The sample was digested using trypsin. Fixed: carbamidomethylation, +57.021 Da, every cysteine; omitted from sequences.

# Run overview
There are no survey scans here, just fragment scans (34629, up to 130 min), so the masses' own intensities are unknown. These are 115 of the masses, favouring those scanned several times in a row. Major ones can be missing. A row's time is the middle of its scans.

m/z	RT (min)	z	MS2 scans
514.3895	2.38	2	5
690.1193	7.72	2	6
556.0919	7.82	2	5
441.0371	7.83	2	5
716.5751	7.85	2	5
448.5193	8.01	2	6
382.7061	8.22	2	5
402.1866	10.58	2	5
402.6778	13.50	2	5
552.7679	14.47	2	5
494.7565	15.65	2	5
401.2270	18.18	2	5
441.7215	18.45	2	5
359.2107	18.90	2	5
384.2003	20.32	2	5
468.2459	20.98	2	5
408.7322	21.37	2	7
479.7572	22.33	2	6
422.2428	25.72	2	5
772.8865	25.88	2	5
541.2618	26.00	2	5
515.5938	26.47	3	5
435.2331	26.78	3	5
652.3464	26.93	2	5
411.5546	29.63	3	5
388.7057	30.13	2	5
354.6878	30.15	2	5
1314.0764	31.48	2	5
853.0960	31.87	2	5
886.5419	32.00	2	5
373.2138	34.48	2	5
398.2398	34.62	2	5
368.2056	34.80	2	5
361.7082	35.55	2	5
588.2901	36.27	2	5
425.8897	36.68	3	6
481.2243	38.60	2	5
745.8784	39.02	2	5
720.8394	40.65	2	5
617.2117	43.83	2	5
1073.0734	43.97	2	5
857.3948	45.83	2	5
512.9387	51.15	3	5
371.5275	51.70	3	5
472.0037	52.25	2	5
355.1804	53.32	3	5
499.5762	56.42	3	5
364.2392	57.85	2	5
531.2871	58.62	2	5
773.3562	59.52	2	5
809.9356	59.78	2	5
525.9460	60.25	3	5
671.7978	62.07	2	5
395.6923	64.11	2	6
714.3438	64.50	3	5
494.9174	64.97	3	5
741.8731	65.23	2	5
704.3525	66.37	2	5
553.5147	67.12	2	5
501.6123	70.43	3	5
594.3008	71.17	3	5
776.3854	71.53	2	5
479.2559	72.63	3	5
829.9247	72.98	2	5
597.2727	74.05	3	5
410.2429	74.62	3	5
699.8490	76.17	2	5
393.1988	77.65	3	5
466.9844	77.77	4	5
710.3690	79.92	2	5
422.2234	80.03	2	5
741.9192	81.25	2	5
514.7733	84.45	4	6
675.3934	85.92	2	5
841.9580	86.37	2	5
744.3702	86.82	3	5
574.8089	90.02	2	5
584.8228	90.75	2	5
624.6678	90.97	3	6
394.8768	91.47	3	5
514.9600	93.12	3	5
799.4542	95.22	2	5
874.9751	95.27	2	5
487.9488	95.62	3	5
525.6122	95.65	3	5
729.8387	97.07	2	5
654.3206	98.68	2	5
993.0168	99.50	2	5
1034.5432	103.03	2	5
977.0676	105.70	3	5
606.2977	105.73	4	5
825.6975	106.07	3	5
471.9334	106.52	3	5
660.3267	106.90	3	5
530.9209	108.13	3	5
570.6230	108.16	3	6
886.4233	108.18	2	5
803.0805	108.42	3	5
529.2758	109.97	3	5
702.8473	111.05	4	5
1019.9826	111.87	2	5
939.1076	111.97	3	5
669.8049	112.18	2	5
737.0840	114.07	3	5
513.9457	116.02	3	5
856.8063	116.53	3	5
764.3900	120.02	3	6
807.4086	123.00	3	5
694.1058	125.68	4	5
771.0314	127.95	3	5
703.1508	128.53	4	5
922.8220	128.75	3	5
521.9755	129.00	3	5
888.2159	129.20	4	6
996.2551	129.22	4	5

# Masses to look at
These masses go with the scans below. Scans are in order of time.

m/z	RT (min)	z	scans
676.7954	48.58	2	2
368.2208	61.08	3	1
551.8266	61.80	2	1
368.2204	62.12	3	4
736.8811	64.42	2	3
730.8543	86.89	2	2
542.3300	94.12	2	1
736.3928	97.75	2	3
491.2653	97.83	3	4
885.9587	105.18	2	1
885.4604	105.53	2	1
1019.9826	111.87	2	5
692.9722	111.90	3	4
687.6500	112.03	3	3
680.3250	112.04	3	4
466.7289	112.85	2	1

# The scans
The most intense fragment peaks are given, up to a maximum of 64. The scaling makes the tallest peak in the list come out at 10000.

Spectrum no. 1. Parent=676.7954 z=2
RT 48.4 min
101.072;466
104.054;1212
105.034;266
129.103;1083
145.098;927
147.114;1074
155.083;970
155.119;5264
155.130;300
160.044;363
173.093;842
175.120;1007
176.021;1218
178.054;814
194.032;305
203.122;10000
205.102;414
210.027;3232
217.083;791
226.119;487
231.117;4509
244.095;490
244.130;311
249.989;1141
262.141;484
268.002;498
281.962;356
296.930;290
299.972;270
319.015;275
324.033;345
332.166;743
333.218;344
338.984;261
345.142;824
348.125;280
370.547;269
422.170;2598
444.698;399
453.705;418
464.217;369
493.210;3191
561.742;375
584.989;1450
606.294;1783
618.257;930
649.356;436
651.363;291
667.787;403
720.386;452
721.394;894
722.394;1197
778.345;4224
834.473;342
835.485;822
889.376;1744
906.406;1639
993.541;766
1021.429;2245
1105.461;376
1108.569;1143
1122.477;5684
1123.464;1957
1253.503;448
Candidates: {"VMTDQGDIACDK": "99%"}
Ions assigned:
101.072  immonium Q
104.054  immonium M
129.103  y1-H2O
147.114  y1
203.122  a2
217.083  int TD
231.117  b2
244.095  int DQ
244.130  y2-H2O
262.141  y2
332.166  b3
345.142  int TDQ
348.125  int MTD
422.170  y3
444.698  y8-H2O^2+
453.705  y8^2+
493.210  y4
561.742  y10^2+
606.294  y5
618.257  y11-H2O^2+
667.787  precursor-H2O^2+
778.345  y7
889.376  y8-NH3
906.406  y8
1021.429  y9
1105.461  y10-NH3
1122.477  y10

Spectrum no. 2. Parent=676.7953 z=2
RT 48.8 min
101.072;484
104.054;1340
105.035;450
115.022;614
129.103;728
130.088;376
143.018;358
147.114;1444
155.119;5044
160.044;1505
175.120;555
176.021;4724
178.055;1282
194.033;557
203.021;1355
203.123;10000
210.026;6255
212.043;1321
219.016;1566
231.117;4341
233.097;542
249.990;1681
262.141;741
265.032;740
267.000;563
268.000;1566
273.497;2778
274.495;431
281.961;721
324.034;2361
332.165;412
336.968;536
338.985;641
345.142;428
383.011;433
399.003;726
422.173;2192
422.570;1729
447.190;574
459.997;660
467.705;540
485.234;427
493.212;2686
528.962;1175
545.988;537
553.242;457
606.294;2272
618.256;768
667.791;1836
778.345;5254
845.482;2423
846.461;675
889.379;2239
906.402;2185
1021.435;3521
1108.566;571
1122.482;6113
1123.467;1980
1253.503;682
The same precursor as scan 1 and at about the same time. Recurring here: that scan's y2, y3, y4, y5, y7, y8, y9 and y10.
Candidates: {"VMTDQGDIACDK": "99%"}
Ions assigned:
101.072  immonium Q
104.054  immonium M
129.103  y1-H2O
130.088  y1-NH3
147.114  y1
203.123  a2
231.117  b2
233.097  int MT
262.141  y2
332.165  b3
345.142  int TDQ
422.173  y3
447.190  b4
493.212  y4
606.294  y5
618.256  y11-H2O^2+
667.791  precursor-H2O^2+
778.345  y7
889.379  y8-NH3
906.402  y8
1021.435  y9
1122.482  y10
1253.503  y11

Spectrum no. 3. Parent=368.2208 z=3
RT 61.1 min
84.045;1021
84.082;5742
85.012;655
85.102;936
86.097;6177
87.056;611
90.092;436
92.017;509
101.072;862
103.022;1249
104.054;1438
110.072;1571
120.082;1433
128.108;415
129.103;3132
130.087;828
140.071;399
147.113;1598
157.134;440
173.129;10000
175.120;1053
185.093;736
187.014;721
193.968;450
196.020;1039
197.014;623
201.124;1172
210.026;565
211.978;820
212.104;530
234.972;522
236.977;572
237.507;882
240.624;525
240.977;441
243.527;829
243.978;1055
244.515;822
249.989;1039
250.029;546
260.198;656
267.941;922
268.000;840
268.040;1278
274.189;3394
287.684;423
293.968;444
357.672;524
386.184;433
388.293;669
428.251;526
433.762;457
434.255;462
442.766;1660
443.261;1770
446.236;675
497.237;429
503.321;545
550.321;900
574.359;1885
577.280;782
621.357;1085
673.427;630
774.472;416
Candidates: {"SIQTVADKIK": "99%"}
Ions assigned:
84.045  immonium Q-NH3
84.082  immonium K-NH3
86.097  immonium L/I
101.072  immonium Q
129.103  y1-H2O
130.087  y1-NH3
147.113  y1
173.129  a2
201.124  b2
260.198  y2
287.684  y5^2+
388.293  y3
428.251  int ADKI
442.766  y8-H2O^2+
443.261  y8-NH3^2+
503.321  y4
574.359  y5
673.427  y6
774.472  y7

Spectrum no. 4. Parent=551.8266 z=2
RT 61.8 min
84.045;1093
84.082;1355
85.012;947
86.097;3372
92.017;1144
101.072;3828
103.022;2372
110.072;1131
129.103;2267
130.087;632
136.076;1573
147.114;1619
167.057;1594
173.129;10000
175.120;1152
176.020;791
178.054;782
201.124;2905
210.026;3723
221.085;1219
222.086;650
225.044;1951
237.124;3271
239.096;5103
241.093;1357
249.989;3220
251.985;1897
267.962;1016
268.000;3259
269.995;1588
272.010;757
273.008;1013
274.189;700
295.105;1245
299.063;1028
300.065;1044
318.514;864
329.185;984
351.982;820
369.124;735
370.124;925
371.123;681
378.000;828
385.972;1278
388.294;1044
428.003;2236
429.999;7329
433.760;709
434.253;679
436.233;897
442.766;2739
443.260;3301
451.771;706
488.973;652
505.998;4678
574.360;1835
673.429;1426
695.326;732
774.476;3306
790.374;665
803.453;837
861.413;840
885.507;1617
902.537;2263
The same neutral mass as scan 3, in a different charge state. The peaks in common include scan 3's b2, y1, y3, y5, y6 and y7.
Candidates: {"SIQTVADKIK": "99%"}
Ions assigned:
84.045  immonium Q-NH3
84.082  immonium K-NH3
86.097  immonium L/I
101.072  immonium Q
129.103  y1-H2O
130.087  y1-NH3
147.114  y1
173.129  a2
201.124  b2
329.185  b3
388.294  y3
442.766  y8-H2O^2+
443.260  y8-NH3^2+
451.771  y8^2+
574.360  y5
673.429  y6
774.476  y7
885.507  y8-NH3
902.537  y8

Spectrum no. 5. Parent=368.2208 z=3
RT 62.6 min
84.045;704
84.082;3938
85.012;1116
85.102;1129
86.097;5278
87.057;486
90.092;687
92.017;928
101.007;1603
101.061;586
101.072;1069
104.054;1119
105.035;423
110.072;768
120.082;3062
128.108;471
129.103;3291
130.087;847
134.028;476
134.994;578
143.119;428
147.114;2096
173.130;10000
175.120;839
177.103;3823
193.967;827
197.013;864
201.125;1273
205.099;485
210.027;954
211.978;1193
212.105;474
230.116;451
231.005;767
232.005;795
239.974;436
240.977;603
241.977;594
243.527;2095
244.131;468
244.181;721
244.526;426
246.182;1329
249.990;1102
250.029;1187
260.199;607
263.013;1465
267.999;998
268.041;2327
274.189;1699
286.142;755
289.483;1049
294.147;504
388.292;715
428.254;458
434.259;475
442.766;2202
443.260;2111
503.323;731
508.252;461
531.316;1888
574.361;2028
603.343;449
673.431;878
The same precursor as scan 3, but 2 min later. Recurring here: that scan's b2, y1, y2, y3, y4, y5 and y6.
Candidates: {"SIQTVADKIK": "99%"}
Ions assigned:
84.045  immonium Q-NH3
84.082  immonium K-NH3
86.097  immonium L/I
101.072  immonium Q
129.103  y1-H2O
130.087  y1-NH3
147.114  y1
173.130  a2
201.125  b2
260.199  y2
286.142  int VAD
388.292  y3
428.254  int ADKI
442.766  y8-H2O^2+
443.260  y8-NH3^2+
503.323  y4
574.361  y5
673.431  y6

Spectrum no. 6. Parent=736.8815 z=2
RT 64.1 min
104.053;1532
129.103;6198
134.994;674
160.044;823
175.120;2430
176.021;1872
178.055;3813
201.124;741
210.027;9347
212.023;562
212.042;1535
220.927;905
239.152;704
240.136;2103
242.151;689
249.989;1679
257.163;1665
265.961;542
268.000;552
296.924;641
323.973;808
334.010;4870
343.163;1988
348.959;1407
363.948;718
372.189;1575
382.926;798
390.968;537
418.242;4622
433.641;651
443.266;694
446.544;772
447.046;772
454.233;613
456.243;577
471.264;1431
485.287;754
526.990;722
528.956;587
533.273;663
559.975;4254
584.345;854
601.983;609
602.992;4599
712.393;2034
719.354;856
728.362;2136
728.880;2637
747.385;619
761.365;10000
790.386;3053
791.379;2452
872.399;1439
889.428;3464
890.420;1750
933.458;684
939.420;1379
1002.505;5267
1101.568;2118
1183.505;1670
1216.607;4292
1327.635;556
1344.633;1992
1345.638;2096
Candidates: {"KQDVLQPMDGSVR": "99%"}
Ions assigned:
104.053  immonium M
175.120  y1
239.152  b2-H2O
240.136  b2-NH3
242.151  int LQ
257.163  b2
343.163  int QDV
372.189  b3
418.242  y4
443.266  a4
454.233  b4-NH3
471.264  b4
533.273  y5
584.345  b5
712.393  b6
728.362  precursor-NH3^2+
761.365  y7
872.399  y8-NH3
889.428  y8
1002.505  y9
1101.568  y10
1216.607  y11
1327.635  y12-NH3

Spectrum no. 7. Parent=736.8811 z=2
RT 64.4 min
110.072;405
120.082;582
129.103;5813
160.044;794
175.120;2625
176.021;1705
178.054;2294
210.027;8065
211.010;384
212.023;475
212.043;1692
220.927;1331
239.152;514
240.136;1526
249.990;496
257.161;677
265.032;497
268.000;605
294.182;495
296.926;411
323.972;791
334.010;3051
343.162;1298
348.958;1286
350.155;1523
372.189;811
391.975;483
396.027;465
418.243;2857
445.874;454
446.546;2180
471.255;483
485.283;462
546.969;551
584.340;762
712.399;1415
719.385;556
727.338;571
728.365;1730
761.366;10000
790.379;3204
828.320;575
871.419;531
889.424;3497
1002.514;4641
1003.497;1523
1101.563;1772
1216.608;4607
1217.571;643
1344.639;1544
The same precursor as scan 6 and at about the same time. The peaks in common include scan 6's b6, y1, y4, y7, y8, y9, y10 and y11.
Candidates: {"KQDVLQPMDGSVR": "99%"}
Ions assigned:
175.120  y1
239.152  b2-H2O
240.136  b2-NH3
257.161  b2
343.162  int QDV
372.189  b3
418.243  y4
471.255  b4
584.340  b5
712.399  b6
728.365  precursor-NH3^2+
761.366  y7
871.419  y8-H2O
889.424  y8
1002.514  y9
1101.563  y10
1216.608  y11
1344.639  y12

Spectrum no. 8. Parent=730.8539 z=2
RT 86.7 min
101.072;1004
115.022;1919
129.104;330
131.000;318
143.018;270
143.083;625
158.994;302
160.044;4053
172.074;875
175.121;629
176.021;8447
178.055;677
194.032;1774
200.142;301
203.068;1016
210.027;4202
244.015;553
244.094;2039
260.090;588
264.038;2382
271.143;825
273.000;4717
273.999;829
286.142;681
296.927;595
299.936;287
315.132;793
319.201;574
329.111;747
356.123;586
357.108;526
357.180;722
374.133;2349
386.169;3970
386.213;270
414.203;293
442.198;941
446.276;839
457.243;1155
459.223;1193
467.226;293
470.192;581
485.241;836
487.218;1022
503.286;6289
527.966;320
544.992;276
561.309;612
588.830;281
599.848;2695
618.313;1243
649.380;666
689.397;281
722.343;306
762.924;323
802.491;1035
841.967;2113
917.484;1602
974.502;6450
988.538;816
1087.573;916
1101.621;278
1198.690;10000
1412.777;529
Candidates: {"SDGNIGWIDPSTAK": "99%"}
Ions assigned:
129.104  y1-H2O
200.142  y2-H2O
203.068  b2
260.090  b3
286.142  int PST
319.201  y3
356.123  b4-H2O
357.108  b4-NH3
357.180  int PSTA
374.133  b4
459.223  a5
470.192  b5-NH3
487.218  b5
503.286  y5
618.313  y6
722.343  precursor-NH3^2+
917.484  y8
974.502  y9

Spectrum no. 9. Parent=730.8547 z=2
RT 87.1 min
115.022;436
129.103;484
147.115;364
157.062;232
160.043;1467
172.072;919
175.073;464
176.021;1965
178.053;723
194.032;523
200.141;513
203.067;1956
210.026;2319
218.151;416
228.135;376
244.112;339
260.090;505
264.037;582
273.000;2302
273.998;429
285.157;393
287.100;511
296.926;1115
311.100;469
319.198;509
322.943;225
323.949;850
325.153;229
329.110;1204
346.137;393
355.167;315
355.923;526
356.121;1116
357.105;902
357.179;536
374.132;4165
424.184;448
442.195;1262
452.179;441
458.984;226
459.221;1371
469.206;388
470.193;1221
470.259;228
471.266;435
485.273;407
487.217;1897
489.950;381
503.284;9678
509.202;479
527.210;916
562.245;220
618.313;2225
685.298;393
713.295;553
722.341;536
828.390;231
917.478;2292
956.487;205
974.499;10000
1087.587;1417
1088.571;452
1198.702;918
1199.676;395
Same precursor as scan 8 and at about the same time. Shared peaks include that scan's b3, b4, b5, y3, y5, y6, y8 and y9.
Candidates: {"SDGNIGWIDPSTAK": "99%"}
Ions assigned:
129.103  y1-H2O
147.115  y1
172.072  int GN
175.073  a2
200.141  y2-H2O
203.067  b2
218.151  y2
228.135  int NI
260.090  b3
285.157  int GNI
287.100  int DGN
319.198  y3
346.137  a4
356.121  b4-H2O
357.105  b4-NH3
357.179  int PSTA
374.132  b4
459.221  a5
469.206  b5-H2O
470.193  b5-NH3
485.273  y5-H2O
487.217  b5
503.284  y5
527.210  b6-NH3
618.313  y6
713.295  b7-NH3
722.341  precursor-NH3^2+
917.478  y8
956.487  y9-H2O
974.499  y9
1087.587  y10

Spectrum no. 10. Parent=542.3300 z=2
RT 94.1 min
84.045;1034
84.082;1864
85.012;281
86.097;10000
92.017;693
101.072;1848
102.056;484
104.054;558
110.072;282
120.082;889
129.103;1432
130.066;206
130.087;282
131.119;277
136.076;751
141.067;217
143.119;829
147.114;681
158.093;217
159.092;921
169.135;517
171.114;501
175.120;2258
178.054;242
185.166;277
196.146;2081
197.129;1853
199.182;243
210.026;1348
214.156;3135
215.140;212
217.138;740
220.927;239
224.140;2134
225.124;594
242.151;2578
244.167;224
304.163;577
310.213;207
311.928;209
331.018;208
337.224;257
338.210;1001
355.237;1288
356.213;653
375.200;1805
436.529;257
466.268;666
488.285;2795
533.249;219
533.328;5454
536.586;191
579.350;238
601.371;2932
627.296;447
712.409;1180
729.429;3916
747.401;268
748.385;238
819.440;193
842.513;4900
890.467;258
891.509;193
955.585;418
Candidates: {"QLLQLLAER": "99%"}
Ions assigned:
84.045  immonium E-H2O
86.097  immonium L/I
101.072  a1
102.056  immonium E
158.093  y1-NH3
175.120  y1
214.156  a2
224.140  b2-H2O
225.124  b2-NH3
242.151  b2
304.163  y2
337.224  b3-H2O
338.210  b3-NH3
355.237  b3
356.213  y6-H2O^2+
375.200  y3
466.268  b4-NH3
488.285  y4
533.328  precursor-H2O^2+
579.350  b5-NH3
601.371  y5
712.409  y6-NH3
729.429  y6
842.513  y7

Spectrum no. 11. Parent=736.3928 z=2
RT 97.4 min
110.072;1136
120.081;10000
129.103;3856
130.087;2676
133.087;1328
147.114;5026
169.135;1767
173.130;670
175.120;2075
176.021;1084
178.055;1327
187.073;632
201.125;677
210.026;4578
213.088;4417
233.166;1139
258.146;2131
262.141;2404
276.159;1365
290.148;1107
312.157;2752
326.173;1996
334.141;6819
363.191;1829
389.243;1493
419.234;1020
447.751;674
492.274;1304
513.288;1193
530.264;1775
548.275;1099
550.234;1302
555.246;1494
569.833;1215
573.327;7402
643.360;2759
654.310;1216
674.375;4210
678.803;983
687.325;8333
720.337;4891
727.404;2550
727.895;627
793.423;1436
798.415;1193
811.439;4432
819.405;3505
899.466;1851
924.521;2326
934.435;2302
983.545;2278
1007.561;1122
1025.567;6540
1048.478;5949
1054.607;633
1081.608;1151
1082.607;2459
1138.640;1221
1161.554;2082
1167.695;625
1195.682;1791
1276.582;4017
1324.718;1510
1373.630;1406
Candidates: {"ADFITLHTPLTDK": "99%"}
Ions assigned:
110.072  immonium H
120.081  immonium F
129.103  y1-H2O
130.087  y1-NH3
147.114  y1
187.073  b2
262.141  y2
334.141  b3
363.191  y3
513.288  y9^2+
530.264  b5-H2O
548.275  b5
569.833  y10^2+
573.327  y5
643.360  y11^2+
674.375  y6
793.423  y7-H2O
798.415  b7
811.439  y7
899.466  b8
924.521  y8
1007.561  y9-H2O
1025.567  y9
Probable second peptide in the scan: VPDINDVGLMEDR, charge 2, m/z 736.86; its peaks: y1 175.120, y2 290.148, b3 312.157, y4 550.234, b6 654.310, y6 720.337, y7 819.405, y8 934.435, y9 1048.478, y11 1276.582

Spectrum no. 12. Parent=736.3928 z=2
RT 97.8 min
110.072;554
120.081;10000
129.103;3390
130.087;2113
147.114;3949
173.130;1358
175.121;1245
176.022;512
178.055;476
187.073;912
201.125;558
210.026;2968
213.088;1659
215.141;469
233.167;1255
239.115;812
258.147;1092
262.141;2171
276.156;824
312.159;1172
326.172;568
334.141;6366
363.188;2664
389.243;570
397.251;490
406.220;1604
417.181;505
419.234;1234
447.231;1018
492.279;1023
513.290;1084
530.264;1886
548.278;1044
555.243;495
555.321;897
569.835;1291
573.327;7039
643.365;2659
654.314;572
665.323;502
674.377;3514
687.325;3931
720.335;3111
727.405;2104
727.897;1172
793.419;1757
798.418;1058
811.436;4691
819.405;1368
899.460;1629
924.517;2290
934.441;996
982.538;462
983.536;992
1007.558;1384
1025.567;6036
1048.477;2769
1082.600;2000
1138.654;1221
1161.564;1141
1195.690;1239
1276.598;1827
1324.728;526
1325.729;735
The same precursor as scan 11 and at about the same time. The peaks in common include scan 11's y5, y6, y7, y8, y9, y9^2+, y10^2+ and y11^2+.
Candidates: {"ADFITLHTPLTDK": "99%"}
Ions assigned:
110.072  immonium H
120.081  immonium F
129.103  y1-H2O
130.087  y1-NH3
147.114  y1
187.073  b2
215.141  int IT
239.115  int HT
262.141  y2
334.141  b3
363.188  y3
406.220  y7^2+
419.234  a4
447.231  b4
513.290  y9^2+
530.264  b5-H2O
548.278  b5
555.321  y5-H2O
569.835  y10^2+
573.327  y5
643.365  y11^2+
674.377  y6
793.419  y7-H2O
798.418  b7
811.436  y7
899.460  b8
924.517  y8
1007.558  y9-H2O
1025.567  y9
1138.654  y10
Probable second peptide in the scan: VPDINDVGLMEDR, charge 2, m/z 736.86; its peaks: y1 175.121, b3 312.159, b6 654.314, y6 720.335, y7 819.405, y8 934.441, y9 1048.477, y10 1161.564, y11 1276.598

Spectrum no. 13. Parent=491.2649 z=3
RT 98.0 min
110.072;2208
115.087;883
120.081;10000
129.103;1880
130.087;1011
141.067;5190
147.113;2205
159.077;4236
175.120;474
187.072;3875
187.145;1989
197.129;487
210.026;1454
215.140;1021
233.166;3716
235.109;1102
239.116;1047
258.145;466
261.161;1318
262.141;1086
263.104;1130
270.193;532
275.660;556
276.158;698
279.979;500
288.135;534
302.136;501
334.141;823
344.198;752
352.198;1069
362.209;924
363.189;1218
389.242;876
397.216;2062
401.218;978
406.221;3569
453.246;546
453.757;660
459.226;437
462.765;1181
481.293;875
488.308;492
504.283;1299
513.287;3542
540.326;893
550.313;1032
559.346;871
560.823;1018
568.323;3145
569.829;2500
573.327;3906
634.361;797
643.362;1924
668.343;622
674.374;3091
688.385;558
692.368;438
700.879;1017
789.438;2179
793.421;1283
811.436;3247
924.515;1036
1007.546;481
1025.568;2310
Same neutral mass as scan 11, at another charge. Shared peaks include scan 11's y5, y6, y7, y8, y9, y9^2+, y10^2+ and y11^2+.
Candidates: {"ADFITLHTPLTDK": "99%"}
Ions assigned:
110.072  immonium H
120.081  immonium F
129.103  y1-H2O
130.087  y1-NH3
147.113  y1
159.077  a2
187.072  b2
187.145  int IT-CO
197.129  int IT-H2O
215.140  int IT
233.166  int FI-CO
235.109  int DF-CO
239.116  int HT
261.161  int FI
262.141  y2
263.104  int DF
334.141  b3
344.198  int FIT-H2O
352.198  int TLH
362.209  int FIT
363.189  y3
397.216  y7-H2O^2+
406.221  y7^2+
453.246  int TLHT
453.757  y8-H2O^2+
462.765  y8^2+
504.283  y9-H2O^2+
513.287  y9^2+
560.823  y10-H2O^2+
569.829  y10^2+
573.327  y5
634.361  y11-H2O^2+
643.362  y11^2+
674.374  y6
692.368  y12-NH3^2+
700.879  y12^2+
793.421  y7-H2O
811.436  y7
924.515  y8
1025.568  y9

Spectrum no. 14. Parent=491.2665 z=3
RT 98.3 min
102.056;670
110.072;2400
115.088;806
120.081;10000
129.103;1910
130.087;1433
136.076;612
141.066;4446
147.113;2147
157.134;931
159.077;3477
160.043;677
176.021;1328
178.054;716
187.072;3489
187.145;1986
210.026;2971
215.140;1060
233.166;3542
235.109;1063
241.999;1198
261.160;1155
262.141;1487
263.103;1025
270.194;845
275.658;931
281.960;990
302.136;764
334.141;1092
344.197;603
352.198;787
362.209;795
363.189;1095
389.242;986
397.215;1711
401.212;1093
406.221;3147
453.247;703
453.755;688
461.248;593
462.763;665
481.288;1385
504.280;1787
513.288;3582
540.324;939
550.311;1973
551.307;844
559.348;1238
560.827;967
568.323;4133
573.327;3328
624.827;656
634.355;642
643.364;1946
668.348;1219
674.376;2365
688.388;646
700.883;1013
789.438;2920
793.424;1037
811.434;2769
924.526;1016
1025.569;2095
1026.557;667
The same precursor as scan 13 and at about the same time. Recurring here: scan 13's y7, y7^2+, y8, y8^2+, y9, y9^2+, y11^2+ and y12^2+.
Candidates: {"ADFITLHTPLTDK": "99%"}
Ions assigned:
110.072  immonium H
120.081  immonium F
129.103  y1-H2O
130.087  y1-NH3
147.113  y1
159.077  a2
187.072  b2
187.145  int IT-CO
215.140  int IT
233.166  int FI-CO
235.109  int DF-CO
261.160  int FI
262.141  y2
263.103  int DF
334.141  b3
344.197  int FIT-H2O
352.198  int TLH
362.209  int FIT
363.189  y3
397.215  y7-H2O^2+
406.221  y7^2+
453.247  int TLHT
453.755  y8-H2O^2+
462.763  y8^2+
504.280  y9-H2O^2+
513.288  y9^2+
560.827  y10-H2O^2+
573.327  y5
634.355  y11-H2O^2+
643.364  y11^2+
674.376  y6
700.883  y12^2+
793.424  y7-H2O
811.434  y7
924.526  y8
1025.569  y9

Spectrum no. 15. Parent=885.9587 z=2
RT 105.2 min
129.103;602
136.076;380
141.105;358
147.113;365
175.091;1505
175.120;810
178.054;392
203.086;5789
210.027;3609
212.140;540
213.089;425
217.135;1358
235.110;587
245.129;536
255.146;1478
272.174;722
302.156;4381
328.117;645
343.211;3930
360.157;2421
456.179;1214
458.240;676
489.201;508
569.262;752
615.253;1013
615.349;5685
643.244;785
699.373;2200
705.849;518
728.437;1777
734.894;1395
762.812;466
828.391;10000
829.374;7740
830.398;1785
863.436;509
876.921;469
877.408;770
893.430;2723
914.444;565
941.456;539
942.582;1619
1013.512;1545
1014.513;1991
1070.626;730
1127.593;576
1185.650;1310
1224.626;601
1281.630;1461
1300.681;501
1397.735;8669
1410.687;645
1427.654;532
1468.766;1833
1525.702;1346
Candidates: {"MAVAPDDQLTLPTLER with an M+1 precursor": "99%"}
Ions assigned:
175.091  a2
175.120  y1
203.086  b2
302.156  b3
328.117  int PDD
456.179  int PDDQ
569.262  int PDDQL
615.349  y5
699.373  y12^2+
728.437  y6
734.894  y13^2+
941.456  b9
942.582  y8
1070.626  y9
1185.650  y10
1300.681  y11
1397.735  y12
1468.766  y13

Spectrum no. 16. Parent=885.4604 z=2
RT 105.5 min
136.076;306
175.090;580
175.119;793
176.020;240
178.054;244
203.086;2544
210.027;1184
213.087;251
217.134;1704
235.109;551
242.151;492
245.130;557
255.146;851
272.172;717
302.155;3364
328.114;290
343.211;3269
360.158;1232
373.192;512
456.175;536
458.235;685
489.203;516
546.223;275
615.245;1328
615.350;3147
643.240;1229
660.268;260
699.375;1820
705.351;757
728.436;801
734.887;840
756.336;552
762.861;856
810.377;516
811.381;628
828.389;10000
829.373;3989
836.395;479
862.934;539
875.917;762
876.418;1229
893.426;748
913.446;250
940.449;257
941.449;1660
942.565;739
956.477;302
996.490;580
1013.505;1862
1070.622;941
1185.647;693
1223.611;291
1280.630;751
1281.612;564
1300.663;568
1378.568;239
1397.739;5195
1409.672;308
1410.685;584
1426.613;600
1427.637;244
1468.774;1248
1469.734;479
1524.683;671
Candidates: {"MAVAPDDQLTLPTLER": "99%"}
Ions assigned:
175.090  a2
175.119  y1
203.086  b2
242.151  int AVA
302.155  b3
328.114  int PDD
373.192  b4
456.175  int PDDQ
615.350  y5
699.375  y12^2+
728.436  y6
734.887  y13^2+
913.446  a9
941.449  b9
942.565  y8
1070.622  y9
1185.647  y10
1300.663  y11
1397.739  y12
1468.774  y13

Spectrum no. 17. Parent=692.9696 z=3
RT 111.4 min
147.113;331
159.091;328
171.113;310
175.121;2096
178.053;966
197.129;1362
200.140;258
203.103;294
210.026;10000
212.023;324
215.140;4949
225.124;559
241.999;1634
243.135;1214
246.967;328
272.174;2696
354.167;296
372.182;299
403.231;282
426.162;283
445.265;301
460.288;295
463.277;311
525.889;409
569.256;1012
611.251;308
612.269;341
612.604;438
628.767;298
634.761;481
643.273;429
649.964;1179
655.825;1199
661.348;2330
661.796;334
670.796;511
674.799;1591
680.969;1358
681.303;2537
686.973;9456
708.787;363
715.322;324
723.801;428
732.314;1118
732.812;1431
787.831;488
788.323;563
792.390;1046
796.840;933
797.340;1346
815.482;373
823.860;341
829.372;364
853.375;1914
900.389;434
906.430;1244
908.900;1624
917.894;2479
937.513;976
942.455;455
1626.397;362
Candidates: {"EIELEDKFENMGAQMVR with a calcium ion in place of two protons (+37.947 Da) (unlocalised)": "90%"}
Ions assigned:
175.121  y1
215.140  a2
225.124  b2-H2O
243.135  b2
354.167  b3-H2O
372.182  b3
569.256  y14^3+
612.269  y15^3+
612.604  y15^3+ iso1
634.761  b10-NH3^2+
643.273  b10^2+
649.964  y16^3+
661.348  y6
674.799  y11^2+
686.973  precursor-H2O^3+
708.787  b11^2+
723.801  y12-NH3^2+
732.314  y12^2+
732.812  y12^2+ iso1
787.831  y13-H2O^2+
788.323  y13-NH3^2+
792.390  y7
796.840  y13^2+
797.340  y13^2+ iso1
853.375  y14^2+
906.430  y8
908.900  y15-H2O^2+
917.894  y15^2+

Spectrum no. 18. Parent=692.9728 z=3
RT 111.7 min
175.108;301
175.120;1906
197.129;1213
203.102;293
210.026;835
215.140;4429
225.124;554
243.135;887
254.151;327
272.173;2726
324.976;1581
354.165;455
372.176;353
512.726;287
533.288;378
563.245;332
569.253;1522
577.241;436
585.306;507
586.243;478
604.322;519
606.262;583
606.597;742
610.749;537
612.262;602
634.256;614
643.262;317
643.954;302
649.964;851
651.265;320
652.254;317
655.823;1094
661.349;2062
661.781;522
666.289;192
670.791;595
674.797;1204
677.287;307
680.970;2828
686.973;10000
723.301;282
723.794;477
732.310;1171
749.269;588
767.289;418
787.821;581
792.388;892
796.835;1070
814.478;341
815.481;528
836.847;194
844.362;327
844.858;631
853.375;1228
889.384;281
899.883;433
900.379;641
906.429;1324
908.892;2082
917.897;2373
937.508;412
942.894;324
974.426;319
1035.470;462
Same precursor as scan 17 and at about the same time. A modification may sit on another residue here, which would move the fragments between the two sites. The peaks in common include that scan's y7, y8, y13^2+, y14^2+, y14^3+, y15^2+, y15^3+ and y16^3+.
Candidates: {"EIELEDKFENMGAQMVR, carrying a calcium ion in place of two protons (+37.947 Da) at an undetermined site": "90%"}
Ions assigned:
175.120  y1
215.140  a2
225.124  b2-H2O
243.135  b2
354.165  b3-H2O
372.176  b3
512.726  b8-H2O^2+
533.288  y4
569.253  y14^3+
577.241  b9-H2O^2+
586.243  b9^2+
604.322  y5
612.262  y15^3+
634.256  b10-H2O^2+
643.262  b10^2+
649.964  y16^3+
652.254  b5
655.823  y11^2+
661.349  y6
686.973  precursor-H2O^3+
749.269  b6-H2O
767.289  b6
787.821  y13-H2O^2+
792.388  y7
796.835  y13^2+
836.847  b14^2+
844.362  y14-H2O^2+
844.858  y14-NH3^2+
853.375  y14^2+
906.429  y8
908.892  y15-H2O^2+
917.897  y15^2+
942.894  b16-H2O^2+
974.426  y16^2+
1035.470  y9

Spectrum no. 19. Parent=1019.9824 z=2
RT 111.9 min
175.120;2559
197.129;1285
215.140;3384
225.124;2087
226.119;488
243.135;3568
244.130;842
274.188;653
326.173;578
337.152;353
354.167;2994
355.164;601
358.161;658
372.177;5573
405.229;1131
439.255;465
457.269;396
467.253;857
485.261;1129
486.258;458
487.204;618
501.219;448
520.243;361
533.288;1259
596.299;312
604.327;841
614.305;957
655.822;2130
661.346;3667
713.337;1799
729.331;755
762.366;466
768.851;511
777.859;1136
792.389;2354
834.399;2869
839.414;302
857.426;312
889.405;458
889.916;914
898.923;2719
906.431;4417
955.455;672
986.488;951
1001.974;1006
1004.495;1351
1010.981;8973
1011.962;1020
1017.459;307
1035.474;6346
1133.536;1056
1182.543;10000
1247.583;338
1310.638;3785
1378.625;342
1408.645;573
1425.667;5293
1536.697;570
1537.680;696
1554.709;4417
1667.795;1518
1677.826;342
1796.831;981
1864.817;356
Relative to scan 17, the neutral mass is about 37.94 Da lighter. Recurring here: scan 17's b2, b3, y1, y6, y7 and y8. Moved by the same mass, divided by the ion's charge: scan 17's y11^2+ to 655.822, y12^2+ to 713.337, y13^2+ to 777.859, y14^2+ to 834.399, y15^2+ to 898.923.
Candidates: {"EIELEDKFENMGAQMVR": "99%"}
Ions assigned:
175.120  y1
215.140  a2
225.124  b2-H2O
243.135  b2
244.130  int DK
274.188  y2
354.167  b3-H2O
358.161  int LED
372.177  b3
405.229  y3
457.269  a4
467.253  b4-H2O
485.261  b4
486.258  int LEDK
487.204  int ELED
520.243  int EDKF
533.288  y4
596.299  b5-H2O
604.327  y5
614.305  b5
655.822  y11^2+
661.346  y6
713.337  y12^2+
729.331  b6
768.851  y13-H2O^2+
777.859  y13^2+
792.389  y7
834.399  y14^2+
839.414  b7-H2O
857.426  b7
889.405  y8-NH3
889.916  y15-H2O^2+
898.923  y15^2+
906.431  y8
955.455  y16^2+
986.488  b8-H2O
1004.495  b8
1010.981  precursor-H2O^2+
1017.459  y9-H2O
1035.474  y9
1133.536  b9
1182.543  y10
1247.583  b10
1310.638  y11
1378.625  b11
1408.645  y12-NH3
1425.667  y12
1536.697  y13-H2O
1537.680  y13-NH3
1554.709  y13
1667.795  y14
1796.831  y15

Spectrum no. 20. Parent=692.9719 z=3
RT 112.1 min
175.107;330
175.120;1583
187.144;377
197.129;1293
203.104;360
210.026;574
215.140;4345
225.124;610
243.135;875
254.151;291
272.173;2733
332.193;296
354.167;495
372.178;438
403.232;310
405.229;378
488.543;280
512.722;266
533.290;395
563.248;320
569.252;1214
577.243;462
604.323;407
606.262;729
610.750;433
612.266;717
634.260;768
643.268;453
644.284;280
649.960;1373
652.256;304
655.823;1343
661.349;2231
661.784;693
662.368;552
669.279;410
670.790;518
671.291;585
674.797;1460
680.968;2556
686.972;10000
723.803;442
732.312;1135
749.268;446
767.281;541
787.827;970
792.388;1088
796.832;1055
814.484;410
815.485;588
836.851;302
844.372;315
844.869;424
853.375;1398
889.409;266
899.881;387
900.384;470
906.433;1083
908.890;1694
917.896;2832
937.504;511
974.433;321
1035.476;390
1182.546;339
Same precursor as scan 18 and at about the same time. Shared peaks include that scan's y11^2+, y13^2+, y14^2+, y14^3+, y15^2+, y15^3+, y16^2+ and y16^3+.
Candidates: {"EIELEDKFENMGAQMVR, carrying a calcium ion in place of two protons (+37.947 Da) at an undetermined site": "90%"}
Ions assigned:
175.120  y1
215.140  a2
225.124  b2-H2O
243.135  b2
354.167  b3-H2O
372.178  b3
405.229  y3
512.722  b8-H2O^2+
533.290  y4
569.252  y14^3+
577.243  b9-H2O^2+
604.323  y5
612.266  y15^3+
634.260  b10-H2O^2+
643.268  b10^2+
649.960  y16^3+
652.256  b5
655.823  y11^2+
661.349  y6
686.972  precursor-H2O^3+
749.268  b6-H2O
767.281  b6
787.827  y13-H2O^2+
792.388  y7
796.832  y13^2+
836.851  b14^2+
844.372  y14-H2O^2+
844.869  y14-NH3^2+
853.375  y14^2+
889.409  y8-NH3
906.433  y8
908.890  y15-H2O^2+
917.896  y15^2+
974.433  y16^2+
1035.476  y9
1182.546  y10

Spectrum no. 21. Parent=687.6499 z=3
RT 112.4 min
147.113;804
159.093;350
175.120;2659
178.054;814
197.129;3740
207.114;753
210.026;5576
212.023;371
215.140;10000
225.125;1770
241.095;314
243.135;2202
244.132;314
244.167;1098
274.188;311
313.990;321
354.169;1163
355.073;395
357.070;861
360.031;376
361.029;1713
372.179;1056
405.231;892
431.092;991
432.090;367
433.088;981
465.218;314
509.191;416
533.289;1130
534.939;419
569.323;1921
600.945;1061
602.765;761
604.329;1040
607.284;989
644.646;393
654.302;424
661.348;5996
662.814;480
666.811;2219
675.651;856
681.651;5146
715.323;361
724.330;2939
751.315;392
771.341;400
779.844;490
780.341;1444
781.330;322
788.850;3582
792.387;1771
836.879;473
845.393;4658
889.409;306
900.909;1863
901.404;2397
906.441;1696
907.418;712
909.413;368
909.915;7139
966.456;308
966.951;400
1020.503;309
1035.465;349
Compared with scan 19, this peptide measures about 21.98 Da heavier. Shared peaks include scan 19's y1, y2, y3, y4, y5, y6, y7 and y8. Moved by the same mass, divided by the ion's charge: that scan's y11^2+ to 666.811, y12^2+ to 724.330, y13^2+ to 788.850, y14^2+ to 845.393, y15^2+ to 909.915.
Candidates: {"EIELEDKFENMGAQMVR plus a sodium ion in place of a proton (+21.982 Da), site not determined": "90%"}
Ions assigned:
175.120  y1
215.140  a2
225.125  b2-H2O
243.135  b2
244.132  int DK
274.188  y2
354.169  b3-H2O
372.179  b3
405.231  y3
533.289  y4
602.765  y10^2+
604.329  y5
661.348  y6
666.811  y11^2+
681.651  precursor-H2O^3+
715.323  y12-H2O^2+
724.330  y12^2+
779.844  y13-H2O^2+
780.341  y13-NH3^2+
788.850  y13^2+
792.387  y7
836.879  y14-NH3^2+
845.393  y14^2+
889.409  y8-NH3
900.909  y15-H2O^2+
901.404  y15-NH3^2+
906.441  y8
909.915  y15^2+
966.456  y16^2+
966.951  y16^2+ iso1

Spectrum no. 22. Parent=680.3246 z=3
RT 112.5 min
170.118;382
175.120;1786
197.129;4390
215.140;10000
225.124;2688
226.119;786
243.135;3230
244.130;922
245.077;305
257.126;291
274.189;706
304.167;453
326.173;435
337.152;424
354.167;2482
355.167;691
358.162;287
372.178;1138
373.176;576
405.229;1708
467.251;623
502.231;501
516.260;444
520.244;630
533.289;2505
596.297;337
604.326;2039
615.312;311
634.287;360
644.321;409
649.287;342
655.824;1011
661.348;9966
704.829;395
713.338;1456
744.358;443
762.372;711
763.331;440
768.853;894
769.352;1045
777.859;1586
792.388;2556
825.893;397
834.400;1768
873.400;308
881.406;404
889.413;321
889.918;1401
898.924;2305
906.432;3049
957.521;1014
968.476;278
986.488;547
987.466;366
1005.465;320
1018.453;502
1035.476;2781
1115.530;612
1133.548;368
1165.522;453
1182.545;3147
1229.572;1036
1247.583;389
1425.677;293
The same neutral mass as scan 19, in a different charge state. Recurring here: scan 19's y9, y10, y11^2+, y12, y12^2+, y13^2+, y14^2+ and y15^2+.
Candidates: {"EIELEDKFENMGAQMVR": "99%"}
Ions assigned:
175.120  y1
215.140  a2
225.124  b2-H2O
243.135  b2
244.130  int DK
245.077  int ED
257.126  int GAQ
274.189  y2
354.167  b3-H2O
358.162  int LED
372.178  b3
373.176  int EDK
405.229  y3
467.251  b4-H2O
516.260  y4-NH3
520.244  int EDKF
533.289  y4
596.297  b5-H2O
604.326  y5
644.321  y6-NH3
655.824  y11^2+
661.348  y6
704.829  y12-NH3^2+
713.338  y12^2+
768.853  y13-H2O^2+
769.352  y13-NH3^2+
777.859  y13^2+
792.388  y7
825.893  y14-NH3^2+
834.400  y14^2+
889.413  y8-NH3
889.918  y15-H2O^2+
898.924  y15^2+
906.432  y8
986.488  b8-H2O
987.466  b8-NH3
1018.453  y9-NH3
1035.476  y9
1115.530  b9-H2O
1133.548  b9
1165.522  y10-NH3
1182.545  y10
1229.572  b10-H2O
1247.583  b10
1425.677  y12

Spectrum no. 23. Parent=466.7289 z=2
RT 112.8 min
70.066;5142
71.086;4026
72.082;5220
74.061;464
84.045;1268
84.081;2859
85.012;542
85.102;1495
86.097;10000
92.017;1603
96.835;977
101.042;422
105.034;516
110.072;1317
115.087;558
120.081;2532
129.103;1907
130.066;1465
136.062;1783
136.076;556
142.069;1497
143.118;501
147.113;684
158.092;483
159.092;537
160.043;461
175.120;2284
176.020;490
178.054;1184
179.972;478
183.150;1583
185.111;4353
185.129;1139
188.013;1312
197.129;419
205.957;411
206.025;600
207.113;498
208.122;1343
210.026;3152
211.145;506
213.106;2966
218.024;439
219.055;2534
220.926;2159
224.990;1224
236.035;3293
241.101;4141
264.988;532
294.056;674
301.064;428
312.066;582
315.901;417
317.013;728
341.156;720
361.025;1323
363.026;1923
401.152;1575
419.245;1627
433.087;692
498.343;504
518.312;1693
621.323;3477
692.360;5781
Candidates: unidentified

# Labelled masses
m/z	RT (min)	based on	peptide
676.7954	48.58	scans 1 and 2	VMTDQGDIACDK
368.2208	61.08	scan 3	SIQTVADKIK
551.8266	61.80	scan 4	SIQTVADKIK
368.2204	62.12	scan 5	SIQTVADKIK
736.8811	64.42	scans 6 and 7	KQDVLQPMDGSVR
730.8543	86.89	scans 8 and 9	SDGNIGWIDPSTAK
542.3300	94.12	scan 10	QLLQLLAER
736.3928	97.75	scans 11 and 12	ADFITLHTPLTDK
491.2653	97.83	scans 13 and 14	ADFITLHTPLTDK
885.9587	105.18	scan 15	MAVAPDDQLTLPTLER with an M+1 precursor
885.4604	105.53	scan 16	MAVAPDDQLTLPTLER
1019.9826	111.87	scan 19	EIELEDKFENMGAQMVR
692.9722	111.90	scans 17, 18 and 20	EIELEDKFENMGAQMVR plus a calcium ion in place of two protons (+37.947 Da), site not determined
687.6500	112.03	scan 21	EIELEDKFENMGAQMVR and a sodium ion in place of a proton (+21.982 Da), position not fixed by the fragments
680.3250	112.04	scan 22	EIELEDKFENMGAQMVR
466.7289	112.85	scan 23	unknown